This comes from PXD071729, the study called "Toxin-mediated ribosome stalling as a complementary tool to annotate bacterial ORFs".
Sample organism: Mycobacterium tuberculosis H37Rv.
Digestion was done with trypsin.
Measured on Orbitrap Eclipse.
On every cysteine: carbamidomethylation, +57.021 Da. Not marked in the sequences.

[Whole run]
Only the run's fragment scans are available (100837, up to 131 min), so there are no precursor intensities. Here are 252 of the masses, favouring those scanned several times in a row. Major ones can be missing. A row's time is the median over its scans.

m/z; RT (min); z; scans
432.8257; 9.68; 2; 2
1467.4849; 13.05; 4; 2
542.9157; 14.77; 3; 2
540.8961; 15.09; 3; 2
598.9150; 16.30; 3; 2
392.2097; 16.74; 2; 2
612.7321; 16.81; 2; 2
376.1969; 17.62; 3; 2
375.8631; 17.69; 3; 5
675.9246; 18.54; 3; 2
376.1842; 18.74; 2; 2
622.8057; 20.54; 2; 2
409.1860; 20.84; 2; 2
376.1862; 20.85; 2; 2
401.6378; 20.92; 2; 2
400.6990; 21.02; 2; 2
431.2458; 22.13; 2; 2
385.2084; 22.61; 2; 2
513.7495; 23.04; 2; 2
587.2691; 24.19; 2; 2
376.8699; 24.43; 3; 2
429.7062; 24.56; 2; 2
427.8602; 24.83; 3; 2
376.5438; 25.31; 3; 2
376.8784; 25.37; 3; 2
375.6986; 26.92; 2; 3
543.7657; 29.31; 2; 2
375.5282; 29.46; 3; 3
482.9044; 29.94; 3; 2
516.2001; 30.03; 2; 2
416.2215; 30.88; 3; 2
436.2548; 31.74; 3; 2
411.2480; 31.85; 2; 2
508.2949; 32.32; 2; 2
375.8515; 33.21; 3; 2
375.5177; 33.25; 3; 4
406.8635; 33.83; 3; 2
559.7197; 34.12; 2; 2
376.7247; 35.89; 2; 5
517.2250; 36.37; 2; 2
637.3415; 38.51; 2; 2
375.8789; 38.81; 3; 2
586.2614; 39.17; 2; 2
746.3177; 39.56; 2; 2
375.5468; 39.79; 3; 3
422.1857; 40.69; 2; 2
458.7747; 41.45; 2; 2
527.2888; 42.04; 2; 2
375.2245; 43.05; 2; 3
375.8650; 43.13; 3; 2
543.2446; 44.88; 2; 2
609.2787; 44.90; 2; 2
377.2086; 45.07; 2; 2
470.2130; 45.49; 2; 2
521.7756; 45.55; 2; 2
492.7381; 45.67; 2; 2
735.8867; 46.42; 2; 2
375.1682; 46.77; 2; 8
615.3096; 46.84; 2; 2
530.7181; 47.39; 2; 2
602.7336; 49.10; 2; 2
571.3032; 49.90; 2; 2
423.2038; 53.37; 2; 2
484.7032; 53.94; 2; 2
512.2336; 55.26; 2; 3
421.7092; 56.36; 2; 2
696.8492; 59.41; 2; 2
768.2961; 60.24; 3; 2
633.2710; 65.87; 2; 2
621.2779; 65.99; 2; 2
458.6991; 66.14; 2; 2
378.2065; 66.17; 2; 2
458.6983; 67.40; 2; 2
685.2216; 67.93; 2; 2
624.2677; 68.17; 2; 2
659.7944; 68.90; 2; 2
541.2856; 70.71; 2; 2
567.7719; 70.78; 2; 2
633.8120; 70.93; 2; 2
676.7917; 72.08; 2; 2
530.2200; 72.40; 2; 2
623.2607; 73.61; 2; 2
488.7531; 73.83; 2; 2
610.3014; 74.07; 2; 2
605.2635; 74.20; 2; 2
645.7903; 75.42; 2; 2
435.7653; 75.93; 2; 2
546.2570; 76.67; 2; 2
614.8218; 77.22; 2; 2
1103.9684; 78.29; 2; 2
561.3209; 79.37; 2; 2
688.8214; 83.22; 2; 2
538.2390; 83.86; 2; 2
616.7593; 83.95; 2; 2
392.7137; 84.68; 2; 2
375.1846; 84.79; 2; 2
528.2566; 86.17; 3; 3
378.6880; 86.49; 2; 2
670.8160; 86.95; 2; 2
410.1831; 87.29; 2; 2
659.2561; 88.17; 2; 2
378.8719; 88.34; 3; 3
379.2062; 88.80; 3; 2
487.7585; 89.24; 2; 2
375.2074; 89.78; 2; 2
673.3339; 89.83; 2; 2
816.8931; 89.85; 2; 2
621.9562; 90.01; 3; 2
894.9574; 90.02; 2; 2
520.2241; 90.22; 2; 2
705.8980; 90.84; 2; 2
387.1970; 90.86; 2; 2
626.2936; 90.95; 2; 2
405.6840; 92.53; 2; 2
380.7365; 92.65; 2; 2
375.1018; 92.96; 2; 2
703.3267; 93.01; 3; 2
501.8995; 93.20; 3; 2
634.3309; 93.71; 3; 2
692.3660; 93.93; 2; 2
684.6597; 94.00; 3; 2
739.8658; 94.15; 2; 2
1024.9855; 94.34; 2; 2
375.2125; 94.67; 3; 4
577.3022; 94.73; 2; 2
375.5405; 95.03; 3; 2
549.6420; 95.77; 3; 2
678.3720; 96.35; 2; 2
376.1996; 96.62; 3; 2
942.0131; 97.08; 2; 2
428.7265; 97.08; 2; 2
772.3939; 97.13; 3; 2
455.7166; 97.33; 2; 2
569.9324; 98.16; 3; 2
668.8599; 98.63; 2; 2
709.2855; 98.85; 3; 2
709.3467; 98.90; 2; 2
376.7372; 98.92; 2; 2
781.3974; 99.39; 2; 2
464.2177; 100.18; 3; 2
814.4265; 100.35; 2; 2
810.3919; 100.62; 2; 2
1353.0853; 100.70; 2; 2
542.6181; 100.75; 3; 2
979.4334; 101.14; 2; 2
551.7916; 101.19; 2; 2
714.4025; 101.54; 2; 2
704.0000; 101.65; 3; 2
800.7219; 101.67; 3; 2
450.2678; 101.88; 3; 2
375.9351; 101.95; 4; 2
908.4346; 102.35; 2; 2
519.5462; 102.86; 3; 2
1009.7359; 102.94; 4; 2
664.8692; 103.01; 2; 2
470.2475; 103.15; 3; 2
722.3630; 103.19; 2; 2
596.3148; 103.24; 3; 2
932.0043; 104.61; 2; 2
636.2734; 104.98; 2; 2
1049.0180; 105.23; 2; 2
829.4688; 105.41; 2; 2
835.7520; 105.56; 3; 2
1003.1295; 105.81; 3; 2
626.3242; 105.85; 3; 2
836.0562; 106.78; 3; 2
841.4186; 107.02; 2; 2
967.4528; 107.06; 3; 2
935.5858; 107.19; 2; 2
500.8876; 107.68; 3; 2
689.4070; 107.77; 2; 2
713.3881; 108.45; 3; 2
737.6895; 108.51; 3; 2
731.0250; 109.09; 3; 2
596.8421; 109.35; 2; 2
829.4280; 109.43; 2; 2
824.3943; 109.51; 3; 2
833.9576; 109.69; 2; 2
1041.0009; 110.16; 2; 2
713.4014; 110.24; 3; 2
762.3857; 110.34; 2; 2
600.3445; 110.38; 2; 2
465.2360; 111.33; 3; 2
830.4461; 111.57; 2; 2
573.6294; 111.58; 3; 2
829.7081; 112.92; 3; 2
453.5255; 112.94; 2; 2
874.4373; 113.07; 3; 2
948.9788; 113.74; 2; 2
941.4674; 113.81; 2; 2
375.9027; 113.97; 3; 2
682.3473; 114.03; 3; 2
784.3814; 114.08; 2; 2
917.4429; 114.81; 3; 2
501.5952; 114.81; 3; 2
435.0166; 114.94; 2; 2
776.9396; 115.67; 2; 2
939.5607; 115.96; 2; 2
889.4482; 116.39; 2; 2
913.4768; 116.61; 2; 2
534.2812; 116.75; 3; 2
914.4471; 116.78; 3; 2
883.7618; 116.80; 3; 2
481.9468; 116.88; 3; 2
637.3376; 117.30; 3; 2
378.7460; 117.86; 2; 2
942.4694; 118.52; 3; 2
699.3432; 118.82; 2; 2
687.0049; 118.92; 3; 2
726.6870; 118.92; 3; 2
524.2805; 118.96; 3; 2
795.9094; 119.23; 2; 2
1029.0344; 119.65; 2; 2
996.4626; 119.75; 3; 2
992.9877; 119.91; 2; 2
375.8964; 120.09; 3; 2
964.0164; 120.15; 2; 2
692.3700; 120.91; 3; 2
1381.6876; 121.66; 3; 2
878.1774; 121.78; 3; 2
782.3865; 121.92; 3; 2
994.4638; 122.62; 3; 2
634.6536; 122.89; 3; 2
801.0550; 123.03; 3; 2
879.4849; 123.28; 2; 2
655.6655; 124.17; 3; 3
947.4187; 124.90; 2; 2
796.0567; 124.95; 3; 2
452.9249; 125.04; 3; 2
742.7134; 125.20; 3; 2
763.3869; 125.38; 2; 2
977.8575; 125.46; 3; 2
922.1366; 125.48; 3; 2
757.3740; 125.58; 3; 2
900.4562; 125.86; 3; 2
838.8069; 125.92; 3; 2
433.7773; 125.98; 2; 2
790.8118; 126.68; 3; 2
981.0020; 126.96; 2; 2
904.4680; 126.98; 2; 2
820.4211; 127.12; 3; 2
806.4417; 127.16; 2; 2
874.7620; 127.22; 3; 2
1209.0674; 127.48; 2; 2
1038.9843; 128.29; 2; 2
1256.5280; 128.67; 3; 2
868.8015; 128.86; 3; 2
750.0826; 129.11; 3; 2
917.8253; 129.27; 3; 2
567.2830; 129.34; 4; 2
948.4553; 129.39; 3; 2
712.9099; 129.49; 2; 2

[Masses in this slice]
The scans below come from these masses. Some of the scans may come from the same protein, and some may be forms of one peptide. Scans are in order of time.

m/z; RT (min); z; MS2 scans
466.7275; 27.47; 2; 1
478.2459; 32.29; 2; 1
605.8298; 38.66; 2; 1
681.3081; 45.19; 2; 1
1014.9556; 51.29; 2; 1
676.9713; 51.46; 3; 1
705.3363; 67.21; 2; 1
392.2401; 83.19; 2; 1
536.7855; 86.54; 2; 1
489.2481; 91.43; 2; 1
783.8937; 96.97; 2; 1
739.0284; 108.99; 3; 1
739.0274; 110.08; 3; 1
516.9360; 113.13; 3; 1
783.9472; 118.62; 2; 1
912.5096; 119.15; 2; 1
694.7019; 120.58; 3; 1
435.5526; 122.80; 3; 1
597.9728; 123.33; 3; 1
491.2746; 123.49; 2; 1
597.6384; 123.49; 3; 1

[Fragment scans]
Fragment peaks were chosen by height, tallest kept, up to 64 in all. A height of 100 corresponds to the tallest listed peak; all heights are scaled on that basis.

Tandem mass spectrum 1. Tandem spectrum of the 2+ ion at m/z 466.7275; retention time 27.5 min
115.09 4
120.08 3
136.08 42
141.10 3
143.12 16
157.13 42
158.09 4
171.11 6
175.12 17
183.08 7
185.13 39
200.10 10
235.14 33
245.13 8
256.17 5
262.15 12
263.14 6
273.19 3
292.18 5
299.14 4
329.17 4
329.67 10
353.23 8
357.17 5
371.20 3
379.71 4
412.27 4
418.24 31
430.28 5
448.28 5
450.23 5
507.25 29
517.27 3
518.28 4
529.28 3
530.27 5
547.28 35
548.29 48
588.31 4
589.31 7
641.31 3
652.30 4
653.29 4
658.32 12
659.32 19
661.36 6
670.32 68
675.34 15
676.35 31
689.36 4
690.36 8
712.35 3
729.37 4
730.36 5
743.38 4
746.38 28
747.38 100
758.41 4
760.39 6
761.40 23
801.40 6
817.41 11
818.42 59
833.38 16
Interpretation: VYYGSTSR
Conf.: near certain
Protein: Replicative DNA helicase DnaB (dnaB, P9WMR3)
Annotated peaks: 175.12 y1; 262.15 y2; 450.23 y4; 507.25 y5; 670.32 y6; 833.38 y7; 263.14 b2; 158.09 y1-NH3; 652.30 y6-H2O; 653.29 b6-H2O; 235.14 a2; 136.08 Y immonium
Looks chimeric with: LAAQEGVSR/2 at m/z 465.75, with 185.13 b2; 256.17 b3; 418.24 y4; 547.28 y5; 675.34 y6; 746.38 y7; 817.41 y8

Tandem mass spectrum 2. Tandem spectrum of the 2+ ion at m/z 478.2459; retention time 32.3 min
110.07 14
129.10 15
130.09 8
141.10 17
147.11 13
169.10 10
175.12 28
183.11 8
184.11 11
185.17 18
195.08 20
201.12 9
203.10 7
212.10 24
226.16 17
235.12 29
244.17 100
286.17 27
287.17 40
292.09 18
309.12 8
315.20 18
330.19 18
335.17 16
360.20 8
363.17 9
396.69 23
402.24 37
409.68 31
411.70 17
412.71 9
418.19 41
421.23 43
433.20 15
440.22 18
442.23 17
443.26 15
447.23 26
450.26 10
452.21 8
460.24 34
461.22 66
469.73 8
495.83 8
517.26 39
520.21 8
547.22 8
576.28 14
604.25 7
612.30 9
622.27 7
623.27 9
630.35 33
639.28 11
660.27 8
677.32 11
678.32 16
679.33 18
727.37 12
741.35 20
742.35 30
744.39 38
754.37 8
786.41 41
Interpretation: NPNLDSAPK
Conf.: near certain
Protein: Replicative DNA helicase DnaB (dnaB, P9WMR3)
Annotated peaks: 147.11 y1; 244.17 y2; 315.20 y3; 402.24 y4; 517.26 y5; 630.35 y6; 744.39 y7; 421.23 y8^2; 212.10 b2; 129.10 y1-H2O; 130.09 y1-NH3; 226.16 y2-H2O; 727.37 y7-NH3; 412.71 y8-NH3^2; 195.08 b2-NH3; 309.12 b3-NH3; 623.27 b6-H2O; 184.11 a2; 469.73 p-NH3^2; 440.22 internal PNLD
Looks chimeric with: HPTTDSLTESANR/3 at m/z 476.90, with 175.12 y1; 235.12 b2; 360.20 y3; 447.23 y4; 576.28 y5; 639.28 b6; 677.32 y6

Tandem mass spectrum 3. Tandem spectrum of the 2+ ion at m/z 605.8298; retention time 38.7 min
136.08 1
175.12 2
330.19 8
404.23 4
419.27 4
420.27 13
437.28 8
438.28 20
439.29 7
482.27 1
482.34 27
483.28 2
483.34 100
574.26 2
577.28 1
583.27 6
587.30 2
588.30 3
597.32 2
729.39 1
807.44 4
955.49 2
Interpretation: RVPEPIDTQR
Conf.: very likely
Protein: Replicative DNA helicase DnaB (dnaB, P9WMR3)
Annotated peaks: 175.12 y1; 404.23 y3; 729.39 y6; 955.49 y8; 482.27 b4; 807.44 b7; 597.32 p-NH3^2

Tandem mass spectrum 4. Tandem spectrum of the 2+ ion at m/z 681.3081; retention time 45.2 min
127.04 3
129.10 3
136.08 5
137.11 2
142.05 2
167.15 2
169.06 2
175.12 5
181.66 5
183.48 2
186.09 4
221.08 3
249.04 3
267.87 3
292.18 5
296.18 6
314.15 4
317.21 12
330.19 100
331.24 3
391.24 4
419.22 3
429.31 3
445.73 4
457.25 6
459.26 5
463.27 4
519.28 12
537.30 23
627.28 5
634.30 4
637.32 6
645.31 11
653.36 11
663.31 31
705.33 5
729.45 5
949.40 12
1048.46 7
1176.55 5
Interpretation: GQQVDEAADAAMR
Conf.: very likely
Protein: Probable biotin-dependent acyl-coenzyme A carboxylase beta2 subunit (accD2, O86318)
Annotated peaks: 175.12 y1; 634.30 y6; 705.33 y7; 949.40 y9; 1048.46 y10; 1176.55 y11; 186.09 b2; 314.15 b3; 169.06 b2-NH3

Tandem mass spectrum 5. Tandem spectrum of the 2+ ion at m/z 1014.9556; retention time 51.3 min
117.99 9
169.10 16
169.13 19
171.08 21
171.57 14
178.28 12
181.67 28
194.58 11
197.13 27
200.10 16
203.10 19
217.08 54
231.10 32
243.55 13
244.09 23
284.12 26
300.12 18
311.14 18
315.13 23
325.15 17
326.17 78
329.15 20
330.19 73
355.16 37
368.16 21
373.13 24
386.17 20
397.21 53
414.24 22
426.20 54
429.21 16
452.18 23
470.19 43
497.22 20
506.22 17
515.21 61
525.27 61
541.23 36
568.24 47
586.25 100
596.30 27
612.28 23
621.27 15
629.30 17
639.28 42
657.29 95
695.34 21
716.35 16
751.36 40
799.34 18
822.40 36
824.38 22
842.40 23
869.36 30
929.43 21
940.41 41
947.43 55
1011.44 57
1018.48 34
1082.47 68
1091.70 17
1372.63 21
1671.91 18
Interpretation: AAGGEEAAPDAAAPVEAQSTES
Conf.: very likely
Protein: Small ribosomal subunit protein uS3 (rpsC, P9WH37)
Annotated peaks: 947.43 y9; 1018.48 y10; 1372.63 y14; 200.10 b3; 386.17 b5; 515.21 b6; 586.25 b7; 657.29 b8; 869.36 b10; 940.41 b11; 1011.44 b12; 1082.47 b13; 217.08 y2-H2O; 929.43 y9-H2O; 368.16 b5-H2O; 568.24 b7-H2O; 639.28 b8-H2O; 244.09 internal GGE; 284.12 internal APD; 311.14 internal EAQ-H2O; 315.13 internal AGGE; 326.17 internal PVE; 329.15 internal EAQ; 355.16 internal AAPD; 397.21 internal APVE; 426.20 internal PDAAA; 525.27 internal PVEAQ

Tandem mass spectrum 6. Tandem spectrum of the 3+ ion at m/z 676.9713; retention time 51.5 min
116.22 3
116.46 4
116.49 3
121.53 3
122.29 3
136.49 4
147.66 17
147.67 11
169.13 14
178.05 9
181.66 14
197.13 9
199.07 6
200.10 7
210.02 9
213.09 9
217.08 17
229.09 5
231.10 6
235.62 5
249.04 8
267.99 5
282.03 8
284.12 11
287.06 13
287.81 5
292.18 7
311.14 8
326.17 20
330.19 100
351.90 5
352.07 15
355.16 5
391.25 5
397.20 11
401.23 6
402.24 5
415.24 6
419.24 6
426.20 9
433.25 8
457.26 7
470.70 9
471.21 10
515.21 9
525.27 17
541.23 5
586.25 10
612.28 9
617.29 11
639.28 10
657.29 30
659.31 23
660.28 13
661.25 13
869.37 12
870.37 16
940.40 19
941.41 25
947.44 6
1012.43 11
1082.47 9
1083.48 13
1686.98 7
The same neutral mass as scan 5, at another charge and at about the same time. The peaks in common include scan 5's b3, b6, b7, b8, b10, b11, b13 and y9.
Interpretation: AAGGEEAAPDAAAPVEAQSTES
Conf.: very likely
Protein: Small ribosomal subunit protein uS3 (rpsC, P9WH37)
Annotated peaks: 947.44 y9; 200.10 b3; 515.21 b6; 586.25 b7; 657.29 b8; 869.37 b10; 940.40 b11; 1082.47 b13; 217.08 y2-H2O; 639.28 b8-H2O

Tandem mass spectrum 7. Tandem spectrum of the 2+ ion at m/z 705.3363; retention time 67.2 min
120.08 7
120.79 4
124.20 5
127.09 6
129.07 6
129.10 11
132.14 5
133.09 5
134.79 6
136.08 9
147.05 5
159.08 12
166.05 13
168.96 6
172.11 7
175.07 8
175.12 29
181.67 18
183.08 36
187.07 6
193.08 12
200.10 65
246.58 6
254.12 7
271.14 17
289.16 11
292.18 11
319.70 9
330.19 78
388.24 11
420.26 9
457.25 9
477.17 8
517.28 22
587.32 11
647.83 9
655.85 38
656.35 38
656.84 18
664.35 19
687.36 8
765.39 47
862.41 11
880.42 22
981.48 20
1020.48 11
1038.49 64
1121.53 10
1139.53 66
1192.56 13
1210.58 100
Interpretation: AQATGTDTFEVNR
Conf.: near certain
Protein: Iron-sulfur cluster assembly SufBD family protein Rv1462 (Rv1462, P9WFP5) (or a close relative)
Annotated peaks: 175.12 y1; 289.16 y2; 388.24 y3; 517.28 y4; 664.35 y5; 765.39 y6; 880.42 y7; 981.48 y8; 1038.49 y9; 1139.53 y10; 1210.58 y11; 200.10 b2; 271.14 b3; 1121.53 b11; 862.41 y7-H2O; 1020.48 y9-H2O; 1192.56 y11-H2O; 183.08 b2-NH3; 254.12 b3-NH3; 172.11 a2; 159.08 internal TG; 120.08 F immonium

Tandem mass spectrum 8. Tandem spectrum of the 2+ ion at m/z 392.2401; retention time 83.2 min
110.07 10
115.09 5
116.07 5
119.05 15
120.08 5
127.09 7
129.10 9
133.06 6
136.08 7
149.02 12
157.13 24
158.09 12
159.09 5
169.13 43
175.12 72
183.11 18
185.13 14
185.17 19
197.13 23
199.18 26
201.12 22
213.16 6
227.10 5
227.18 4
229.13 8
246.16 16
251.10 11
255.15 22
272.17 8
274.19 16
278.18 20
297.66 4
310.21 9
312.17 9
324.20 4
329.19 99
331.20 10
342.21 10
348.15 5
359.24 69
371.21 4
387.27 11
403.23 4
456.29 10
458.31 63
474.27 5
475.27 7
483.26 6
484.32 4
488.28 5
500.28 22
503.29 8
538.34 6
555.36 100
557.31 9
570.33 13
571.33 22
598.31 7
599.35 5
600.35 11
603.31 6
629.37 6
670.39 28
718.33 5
Interpretation: IAVPEVR
Conf.: very likely
Protein: Iron-sulfur cluster assembly SufBD family protein Rv1462 (Rv1462, P9WFP5) (or a close relative)
Annotated peaks: 175.12 y1; 274.19 y2; 403.23 y3; 500.28 y4; 599.35 y5; 670.39 y6; 185.13 b2; 158.09 y1-NH3; 483.26 y4-NH3; 157.13 a2

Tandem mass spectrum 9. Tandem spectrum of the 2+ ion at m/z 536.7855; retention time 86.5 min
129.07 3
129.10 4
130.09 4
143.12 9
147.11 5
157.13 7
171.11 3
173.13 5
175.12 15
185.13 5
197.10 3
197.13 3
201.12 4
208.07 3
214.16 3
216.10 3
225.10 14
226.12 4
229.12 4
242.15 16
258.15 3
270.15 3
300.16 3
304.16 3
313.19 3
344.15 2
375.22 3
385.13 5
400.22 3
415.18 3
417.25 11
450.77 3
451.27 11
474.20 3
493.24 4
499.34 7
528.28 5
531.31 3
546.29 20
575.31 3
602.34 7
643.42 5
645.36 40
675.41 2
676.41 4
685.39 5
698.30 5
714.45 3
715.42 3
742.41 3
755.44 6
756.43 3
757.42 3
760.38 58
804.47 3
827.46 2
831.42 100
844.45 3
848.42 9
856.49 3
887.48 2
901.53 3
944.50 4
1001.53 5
Interpretation: AGIADVEIER
Conf.: near certain
Protein: Small ribosomal subunit protein uS3 (rpsC, P9WH37)
Annotated peaks: 175.12 y1; 304.16 y2; 417.25 y3; 546.29 y4; 645.36 y5; 760.38 y6; 831.42 y7; 944.50 y8; 1001.53 y9; 129.07 b2; 242.15 b3; 313.19 b4; 400.22 y3-NH3; 214.16 a3; 528.28 p-NH3^2; 143.12 internal GI-CO; 157.13 internal IA-CO; 171.11 internal GI; 185.13 internal IA; 201.12 internal VE-CO; 229.12 internal VE; 300.16 internal IAD; 344.15 internal DVE; 415.18 internal ADVE
Looks chimeric with: SHCIAEVEK/2 at m/z 536.76, with 147.11 y1; 225.10 b2; 375.22 y3; 385.13 b3; 575.31 y5; 698.30 b6; 848.42 y7

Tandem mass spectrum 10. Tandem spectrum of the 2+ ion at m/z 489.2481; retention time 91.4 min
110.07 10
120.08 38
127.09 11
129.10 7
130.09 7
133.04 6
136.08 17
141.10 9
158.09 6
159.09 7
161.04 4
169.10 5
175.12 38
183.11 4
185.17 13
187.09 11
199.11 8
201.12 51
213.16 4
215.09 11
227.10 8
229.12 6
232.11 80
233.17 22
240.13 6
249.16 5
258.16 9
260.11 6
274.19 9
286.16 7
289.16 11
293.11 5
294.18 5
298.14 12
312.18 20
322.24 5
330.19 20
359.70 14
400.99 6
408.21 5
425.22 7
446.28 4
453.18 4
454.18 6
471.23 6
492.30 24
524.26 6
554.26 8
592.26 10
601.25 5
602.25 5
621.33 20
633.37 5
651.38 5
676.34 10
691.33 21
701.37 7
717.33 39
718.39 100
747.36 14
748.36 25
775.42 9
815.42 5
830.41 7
Interpretation: CVPEAVFR
Conf.: very likely
Protein: Replicative DNA helicase DnaB (dnaB, P9WMR3)
Annotated peaks: 175.12 y1; 492.30 y4; 621.33 y5; 718.39 y6; 359.70 y6^2; 260.11 b2; 158.09 y1-NH3; 701.37 y6-NH3; 133.04 a1; 232.11 a2; 298.14 internal PEA; 120.08 F immonium

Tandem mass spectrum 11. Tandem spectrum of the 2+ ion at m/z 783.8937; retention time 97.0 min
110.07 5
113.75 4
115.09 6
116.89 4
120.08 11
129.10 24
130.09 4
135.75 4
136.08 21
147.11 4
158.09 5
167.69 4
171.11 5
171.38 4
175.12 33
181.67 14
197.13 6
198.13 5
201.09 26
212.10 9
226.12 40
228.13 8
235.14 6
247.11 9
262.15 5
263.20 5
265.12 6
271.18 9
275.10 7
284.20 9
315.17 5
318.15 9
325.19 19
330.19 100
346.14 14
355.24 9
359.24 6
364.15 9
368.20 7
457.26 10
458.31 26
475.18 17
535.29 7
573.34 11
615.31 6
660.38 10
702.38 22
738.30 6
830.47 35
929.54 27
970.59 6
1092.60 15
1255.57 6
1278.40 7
Interpretation: (pyro)-QYAEYVKEDVAIR
Conf.: near certain
Protein: Small ribosomal subunit protein uS3 (rpsC, P9WH37)
Annotated peaks: 175.12 y1; 359.24 y3; 458.31 y4; 573.34 y5; 702.38 y6; 830.47 y7; 929.54 y8; 1092.60 y9; 275.10 b2; 346.14 b3; 475.18 b4; 158.09 y1-NH3; 271.18 y2-NH3; 247.11 a2; 318.15 a3; 284.20 internal VAI; 136.08 Y immonium

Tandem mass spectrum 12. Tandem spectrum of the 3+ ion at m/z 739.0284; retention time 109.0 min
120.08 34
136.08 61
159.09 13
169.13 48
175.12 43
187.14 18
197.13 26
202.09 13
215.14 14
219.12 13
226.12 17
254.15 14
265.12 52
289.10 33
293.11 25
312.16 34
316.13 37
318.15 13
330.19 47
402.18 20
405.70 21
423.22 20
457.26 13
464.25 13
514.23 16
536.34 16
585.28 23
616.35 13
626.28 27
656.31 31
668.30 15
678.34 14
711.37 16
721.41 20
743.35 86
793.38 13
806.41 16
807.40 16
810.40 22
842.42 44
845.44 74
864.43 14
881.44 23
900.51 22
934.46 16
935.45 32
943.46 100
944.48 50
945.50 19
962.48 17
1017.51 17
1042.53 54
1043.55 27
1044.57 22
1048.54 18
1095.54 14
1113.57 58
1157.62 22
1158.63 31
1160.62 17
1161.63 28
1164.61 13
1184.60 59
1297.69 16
Interpretation: YEPVDEANLAAVTVSAAHSDR
Conf.: near certain
Protein: Replicative DNA helicase DnaB (dnaB, P9WMR3)
Annotated peaks: 175.12 y1; 514.23 y4; 585.28 y5; 656.31 y6; 743.35 y7; 842.42 y8; 943.46 y9; 1042.53 y10; 1113.57 y11; 1184.60 y12; 1297.69 y13; 806.41 y16^2; 293.11 b2; 1095.54 y11-H2O; 1017.51 y20-H2O^2; 265.12 a2; 312.16 internal PVD; 626.28 internal PVDEAN; 136.08 Y immonium

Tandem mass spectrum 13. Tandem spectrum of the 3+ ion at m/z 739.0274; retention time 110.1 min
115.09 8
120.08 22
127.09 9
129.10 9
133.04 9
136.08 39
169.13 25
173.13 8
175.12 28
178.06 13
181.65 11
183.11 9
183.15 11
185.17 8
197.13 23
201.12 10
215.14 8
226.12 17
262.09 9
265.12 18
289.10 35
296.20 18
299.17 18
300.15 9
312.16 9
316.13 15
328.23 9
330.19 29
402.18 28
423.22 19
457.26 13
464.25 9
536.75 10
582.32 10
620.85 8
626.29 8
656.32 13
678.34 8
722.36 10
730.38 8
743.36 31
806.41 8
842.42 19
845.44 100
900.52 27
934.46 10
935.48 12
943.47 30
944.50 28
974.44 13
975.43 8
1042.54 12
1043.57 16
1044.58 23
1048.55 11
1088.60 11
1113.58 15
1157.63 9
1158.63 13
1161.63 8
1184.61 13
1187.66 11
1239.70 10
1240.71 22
Same precursor as scan 12. Recurring here: that scan's y6, y7, y8, y9, y10, y11, y12 and y16^2.
Interpretation: YEPVDEANLAAVTVSAAHSDR
Conf.: very likely
Protein: Replicative DNA helicase DnaB (dnaB, P9WMR3)
Annotated peaks: 175.12 y1; 656.32 y6; 743.36 y7; 842.42 y8; 943.47 y9; 1042.54 y10; 1113.58 y11; 1184.61 y12; 806.41 y16^2; 265.12 a2; 299.17 internal ANL; 312.16 internal PVD; 136.08 Y immonium
Looks chimeric with: CQLLTADGDPVVVPGPHGPQR/3 at m/z 738.38, with 289.10 b2; 402.18 b3; 457.26 y4; 845.44 y8; 1239.70 y12

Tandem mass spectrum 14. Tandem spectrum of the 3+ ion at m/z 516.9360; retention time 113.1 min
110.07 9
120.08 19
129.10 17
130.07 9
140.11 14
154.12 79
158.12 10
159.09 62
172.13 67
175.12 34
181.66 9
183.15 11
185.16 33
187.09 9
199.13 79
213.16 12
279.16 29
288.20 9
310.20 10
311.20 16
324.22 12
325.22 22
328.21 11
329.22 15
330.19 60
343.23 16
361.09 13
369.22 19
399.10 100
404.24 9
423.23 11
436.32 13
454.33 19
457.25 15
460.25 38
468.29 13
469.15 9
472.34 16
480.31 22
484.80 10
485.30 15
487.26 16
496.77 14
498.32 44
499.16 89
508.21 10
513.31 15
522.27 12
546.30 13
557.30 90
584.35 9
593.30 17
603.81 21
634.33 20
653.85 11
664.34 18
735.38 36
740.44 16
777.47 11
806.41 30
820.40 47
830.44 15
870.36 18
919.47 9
Interpretation: ALEHAAAAAWPGVER
Conf.: near certain
Protein: Probable histone acetyltransferase Rv0428c (Rv0428c, P96274)
Annotated peaks: 175.12 y1; 460.25 y4; 557.30 y5; 279.16 y5^2; 522.27 b5; 593.30 b6; 664.34 b7; 735.38 b8; 806.41 b9; 110.07 H immonium; 159.09 W immonium

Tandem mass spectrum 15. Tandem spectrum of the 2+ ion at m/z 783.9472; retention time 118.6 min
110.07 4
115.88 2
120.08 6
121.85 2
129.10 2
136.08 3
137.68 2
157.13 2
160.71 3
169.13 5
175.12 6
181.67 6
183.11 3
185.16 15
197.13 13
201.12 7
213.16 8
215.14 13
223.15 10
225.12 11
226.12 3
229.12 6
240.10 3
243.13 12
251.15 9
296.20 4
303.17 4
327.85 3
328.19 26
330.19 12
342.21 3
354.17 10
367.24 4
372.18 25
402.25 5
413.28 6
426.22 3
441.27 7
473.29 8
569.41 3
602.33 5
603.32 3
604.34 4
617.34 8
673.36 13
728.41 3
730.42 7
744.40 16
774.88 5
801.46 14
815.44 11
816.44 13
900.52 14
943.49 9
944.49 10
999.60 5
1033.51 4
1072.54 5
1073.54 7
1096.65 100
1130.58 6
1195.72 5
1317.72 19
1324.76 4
Interpretation: ELEVPVVAISQLNR
Conf.: near certain
Protein: Replicative DNA helicase DnaB (dnaB, P9WMR3)
Annotated peaks: 175.12 y1; 402.25 y3; 617.34 y5; 730.42 y6; 801.46 y7; 900.52 y8; 999.60 y9; 1096.65 y10; 1195.72 y11; 1324.76 y12; 243.13 b2; 372.18 b3; 225.12 b2-H2O; 354.17 b3-H2O; 215.14 a2; 169.13 internal VP-CO; 183.11 internal IS-H2O; 197.13 internal VP; 201.12 internal IS; 229.12 internal EV; 296.20 internal VPV; 342.21 internal LEV; 367.24 internal PVVA

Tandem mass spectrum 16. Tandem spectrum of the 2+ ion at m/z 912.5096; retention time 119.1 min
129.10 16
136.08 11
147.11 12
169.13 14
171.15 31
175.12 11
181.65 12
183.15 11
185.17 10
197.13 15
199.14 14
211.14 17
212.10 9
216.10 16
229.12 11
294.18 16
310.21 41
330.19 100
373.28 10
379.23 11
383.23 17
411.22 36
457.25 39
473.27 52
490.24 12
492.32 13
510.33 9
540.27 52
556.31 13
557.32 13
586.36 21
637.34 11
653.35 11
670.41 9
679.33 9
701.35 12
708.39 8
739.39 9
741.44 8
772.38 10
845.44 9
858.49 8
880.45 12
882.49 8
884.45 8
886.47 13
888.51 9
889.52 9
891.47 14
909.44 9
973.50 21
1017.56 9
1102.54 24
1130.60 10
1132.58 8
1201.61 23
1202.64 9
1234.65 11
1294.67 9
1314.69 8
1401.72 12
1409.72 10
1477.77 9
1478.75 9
Interpretation: LPVISLVESGGADLPTQK
Conf.: near certain
Protein: Probable biotin-dependent acyl-coenzyme A carboxylase beta2 subunit (accD2, O86318)
Annotated peaks: 147.11 y1; 473.27 y4; 586.36 y5; 886.47 y9; 973.50 y10; 1102.54 y11; 1201.61 y12; 1314.69 y13; 1401.72 y14; 211.14 b2; 310.21 b3; 510.33 b5; 129.10 y1-H2O; 492.32 b5-H2O; 183.15 a2

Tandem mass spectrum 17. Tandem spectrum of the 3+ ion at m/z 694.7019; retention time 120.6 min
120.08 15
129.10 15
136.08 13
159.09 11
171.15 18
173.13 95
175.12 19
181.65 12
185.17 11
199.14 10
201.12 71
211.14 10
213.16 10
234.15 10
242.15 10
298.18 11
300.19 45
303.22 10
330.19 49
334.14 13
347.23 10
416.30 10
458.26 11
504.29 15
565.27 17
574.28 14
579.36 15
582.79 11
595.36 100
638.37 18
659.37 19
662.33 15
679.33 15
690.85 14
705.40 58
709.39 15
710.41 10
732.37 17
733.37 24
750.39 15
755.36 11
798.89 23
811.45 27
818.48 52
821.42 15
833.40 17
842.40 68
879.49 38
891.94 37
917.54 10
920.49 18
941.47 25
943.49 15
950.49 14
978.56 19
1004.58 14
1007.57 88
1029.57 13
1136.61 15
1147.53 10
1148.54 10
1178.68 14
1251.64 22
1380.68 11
Interpretation: QPPQDLAAEQSVLGGMLLSK
Conf.: very likely
Protein: Replicative DNA helicase DnaB (dnaB, P9WMR3)
Annotated peaks: 234.15 y2; 347.23 y3; 705.40 y7; 818.48 y8; 917.54 y9; 1004.58 y10; 679.33 b6; 750.39 b7; 821.42 b8; 129.10 y1-H2O; 920.49 y18-NH3^2; 732.37 b7-H2O; 1147.53 b11-H2O; 1148.54 b11-NH3
Looks chimeric with: SLVVSSEEDEPVTMYLRK/3 at m/z 694.69, with 201.12 b2; 300.19 b3; 303.22 y2; 416.30 y3; 579.36 y4; 710.41 y5; 811.45 y6; 1007.57 y8; 1136.61 y9; 1251.64 y10; 1380.68 y11

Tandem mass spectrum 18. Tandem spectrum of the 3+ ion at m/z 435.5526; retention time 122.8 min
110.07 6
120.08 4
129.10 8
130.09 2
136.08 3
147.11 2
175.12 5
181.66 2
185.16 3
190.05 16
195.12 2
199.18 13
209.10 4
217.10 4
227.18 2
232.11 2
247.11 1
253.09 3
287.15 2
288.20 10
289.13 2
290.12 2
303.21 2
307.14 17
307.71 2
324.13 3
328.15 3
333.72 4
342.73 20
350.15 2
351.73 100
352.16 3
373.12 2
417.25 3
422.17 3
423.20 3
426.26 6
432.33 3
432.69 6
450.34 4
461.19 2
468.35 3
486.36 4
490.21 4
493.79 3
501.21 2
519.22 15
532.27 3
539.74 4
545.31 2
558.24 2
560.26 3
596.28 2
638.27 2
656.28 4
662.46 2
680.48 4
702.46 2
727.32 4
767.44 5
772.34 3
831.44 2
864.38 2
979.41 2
Interpretation: LLVDHAHPDCK
Conf.: near certain
Protein: Iron-sulfur cluster assembly SufBD family protein Rv1462 (Rv1462, P9WFP5) (or a close relative)
Annotated peaks: 147.11 y1; 307.14 y2; 422.17 y3; 519.22 y4; 656.28 y5; 727.32 y6; 864.38 y7; 432.69 y7^2; 979.41 y8; 490.21 y8^2; 539.74 y9^2; 596.28 y10^2; 227.18 b2; 129.10 y1-H2O; 130.09 y1-NH3; 289.13 y2-H2O; 290.12 y2-NH3; 501.21 y4-H2O; 638.27 y5-H2O; 199.18 a2; 324.13 internal DHA; 350.15 internal HPD; 352.16 internal VDH; 373.12 internal PDC; 423.20 internal VDHA; 461.19 internal DHAH; 110.07 H immonium

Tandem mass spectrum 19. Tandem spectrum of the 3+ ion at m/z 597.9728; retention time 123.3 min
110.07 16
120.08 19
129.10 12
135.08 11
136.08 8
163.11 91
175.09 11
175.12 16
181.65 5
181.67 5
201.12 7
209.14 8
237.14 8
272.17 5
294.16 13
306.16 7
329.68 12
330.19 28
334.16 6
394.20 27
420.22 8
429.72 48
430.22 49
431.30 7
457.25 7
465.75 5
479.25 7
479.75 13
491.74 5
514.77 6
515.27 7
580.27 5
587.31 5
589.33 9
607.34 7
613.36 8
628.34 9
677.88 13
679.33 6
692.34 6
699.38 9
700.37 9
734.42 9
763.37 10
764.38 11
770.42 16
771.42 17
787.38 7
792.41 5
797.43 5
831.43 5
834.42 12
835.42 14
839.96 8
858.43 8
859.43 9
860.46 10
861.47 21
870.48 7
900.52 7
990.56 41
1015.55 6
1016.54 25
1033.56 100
Interpretation: HVGVHGAEAVAAQEM(ox)LR via the M+1 peak
Conf.: near certain
Protein: Replicative DNA helicase DnaB (dnaB, P9WMR3)
Annotated peaks: 175.12 y1; 692.34 y5; 763.37 y6; 834.42 y7; 237.14 b2; 294.16 b3; 587.31 b6; 329.68 b7^2; 787.38 b8; 394.20 b8^2; 858.43 b9; 429.72 b9^2; 479.25 b10^2; 514.77 b11^2; 699.38 y6-CH4SO; 770.42 y7-CH4SO; 209.14 a2; 110.07 H immonium; 430.22 b9^2 13C; 479.75 b10^2 13C; 515.27 b11^2 13C; 764.38 y6 13C; 771.42 y7-CH4SO 13C; 835.42 y7 13C; 859.43 b9 13C

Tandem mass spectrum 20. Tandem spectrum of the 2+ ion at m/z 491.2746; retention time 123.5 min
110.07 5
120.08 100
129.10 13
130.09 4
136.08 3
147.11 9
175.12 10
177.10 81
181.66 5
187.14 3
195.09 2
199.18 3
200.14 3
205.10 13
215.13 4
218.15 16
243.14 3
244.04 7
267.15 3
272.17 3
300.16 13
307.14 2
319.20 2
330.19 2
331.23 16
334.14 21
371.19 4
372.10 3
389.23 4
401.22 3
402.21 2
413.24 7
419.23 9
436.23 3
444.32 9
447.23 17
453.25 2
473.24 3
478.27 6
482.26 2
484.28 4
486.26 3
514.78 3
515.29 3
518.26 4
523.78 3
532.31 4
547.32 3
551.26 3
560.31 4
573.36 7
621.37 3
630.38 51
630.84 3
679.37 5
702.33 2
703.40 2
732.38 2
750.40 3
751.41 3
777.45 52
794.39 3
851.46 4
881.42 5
Interpretation: GFFGEIIAK
Conf.: near certain
Protein: Iron-sulfur cluster assembly SufBD family protein Rv1462 (Rv1462, P9WFP5) (or a close relative)
Annotated peaks: 147.11 y1; 218.15 y2; 331.23 y3; 444.32 y4; 573.36 y5; 630.38 y6; 777.45 y7; 389.23 y7^2; 205.10 b2; 129.10 y1-H2O; 130.09 y1-NH3; 200.14 y2-H2O; 177.10 a2; 482.26 p-H2O^2; 243.14 internal EI; 300.16 internal GEI; 334.14 internal FGE; 413.24 internal GEII; 447.23 internal FGEI; 120.08 F immonium

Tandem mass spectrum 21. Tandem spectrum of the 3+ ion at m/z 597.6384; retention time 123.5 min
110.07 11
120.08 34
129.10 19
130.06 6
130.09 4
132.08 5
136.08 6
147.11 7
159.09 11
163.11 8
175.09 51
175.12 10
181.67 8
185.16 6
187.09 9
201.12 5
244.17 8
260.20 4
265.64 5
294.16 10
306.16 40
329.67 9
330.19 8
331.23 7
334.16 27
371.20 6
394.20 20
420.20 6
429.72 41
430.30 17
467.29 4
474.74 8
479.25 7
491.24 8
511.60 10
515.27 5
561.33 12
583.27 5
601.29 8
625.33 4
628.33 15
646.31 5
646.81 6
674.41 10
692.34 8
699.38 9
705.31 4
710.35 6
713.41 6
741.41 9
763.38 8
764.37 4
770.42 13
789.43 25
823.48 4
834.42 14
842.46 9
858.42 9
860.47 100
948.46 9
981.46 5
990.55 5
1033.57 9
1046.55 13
Interpretation: HVGVHGAEAVAAQEM(ox)LR
Conf.: near certain
Protein: Replicative DNA helicase DnaB (dnaB, P9WMR3)
Annotated peaks: 175.12 y1; 692.34 y5; 763.38 y6; 834.42 y7; 294.16 b3; 265.64 b5^2; 329.67 b7^2; 394.20 b8^2; 858.42 b9; 429.72 b9^2; 479.25 b10^2; 699.38 y6-CH4SO; 770.42 y7-CH4SO; 110.07 H immonium

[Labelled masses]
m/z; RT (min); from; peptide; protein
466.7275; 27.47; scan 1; VYYGSTSR; dnaB
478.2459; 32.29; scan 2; NPNLDSAPK; dnaB
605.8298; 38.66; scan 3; RVPEPIDTQR; dnaB
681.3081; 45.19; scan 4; GQQVDEAADAAMR; accD2
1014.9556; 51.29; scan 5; AAGGEEAAPDAAAPVEAQSTES; rpsC
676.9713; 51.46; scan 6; AAGGEEAAPDAAAPVEAQSTES; rpsC
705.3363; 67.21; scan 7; AQATGTDTFEVNR; Rv1462 (or a close relative)
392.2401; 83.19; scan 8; IAVPEVR; Rv1462 (or a close relative)
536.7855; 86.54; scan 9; AGIADVEIER; rpsC
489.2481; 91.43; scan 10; CVPEAVFR; dnaB
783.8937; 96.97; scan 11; (pyro)-QYAEYVKEDVAIR; rpsC
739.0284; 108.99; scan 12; YEPVDEANLAAVTVSAAHSDR; dnaB
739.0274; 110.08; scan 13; YEPVDEANLAAVTVSAAHSDR; dnaB
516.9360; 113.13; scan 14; ALEHAAAAAWPGVER; Rv0428c
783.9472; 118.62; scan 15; ELEVPVVAISQLNR; dnaB
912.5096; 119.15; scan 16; LPVISLVESGGADLPTQK; accD2
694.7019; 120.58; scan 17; QPPQDLAAEQSVLGGMLLSK; dnaB
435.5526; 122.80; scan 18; LLVDHAHPDCK; Rv1462 (or a close relative)
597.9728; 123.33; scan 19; HVGVHGAEAVAAQEM(ox)LR via the M+1 peak; dnaB
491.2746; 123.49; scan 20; GFFGEIIAK; Rv1462 (or a close relative)
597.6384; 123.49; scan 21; HVGVHGAEAVAAQEM(ox)LR; dnaB

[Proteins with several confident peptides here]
- Scans 1, 2, 3, 10, 12, 13, 15, 17, 19 and 21: 8 peptides of Replicative DNA helicase DnaB (dnaB, P9WMR3). These scans cover residues 23-42, 367-380, 497-506, 532-552, 600-607, 638-645, 692-708 and 716-724 of its 874 residues.
- Scans 4 and 16: 2 peptides of Probable biotin-dependent acyl-coenzyme A carboxylase beta2 subunit (accD2, O86318). These scans cover residues 133-150 and 459-471 of its 529 residues.
- Scans 5, 6, 9 and 11: 3 peptides of Small ribosomal subunit protein uS3 (rpsC, P9WH37). These scans cover residues 27-39, 49-58 and 253-274 of its 274 residues.
- Scans 7, 8, 18 and 20: 4 peptides of Iron-sulfur cluster assembly SufBD family protein Rv1462 (Rv1462, P9WFP5). These scans cover residues 245-255, 287-299 and 359-374 of its 397 residues. Each could also come from a close relative.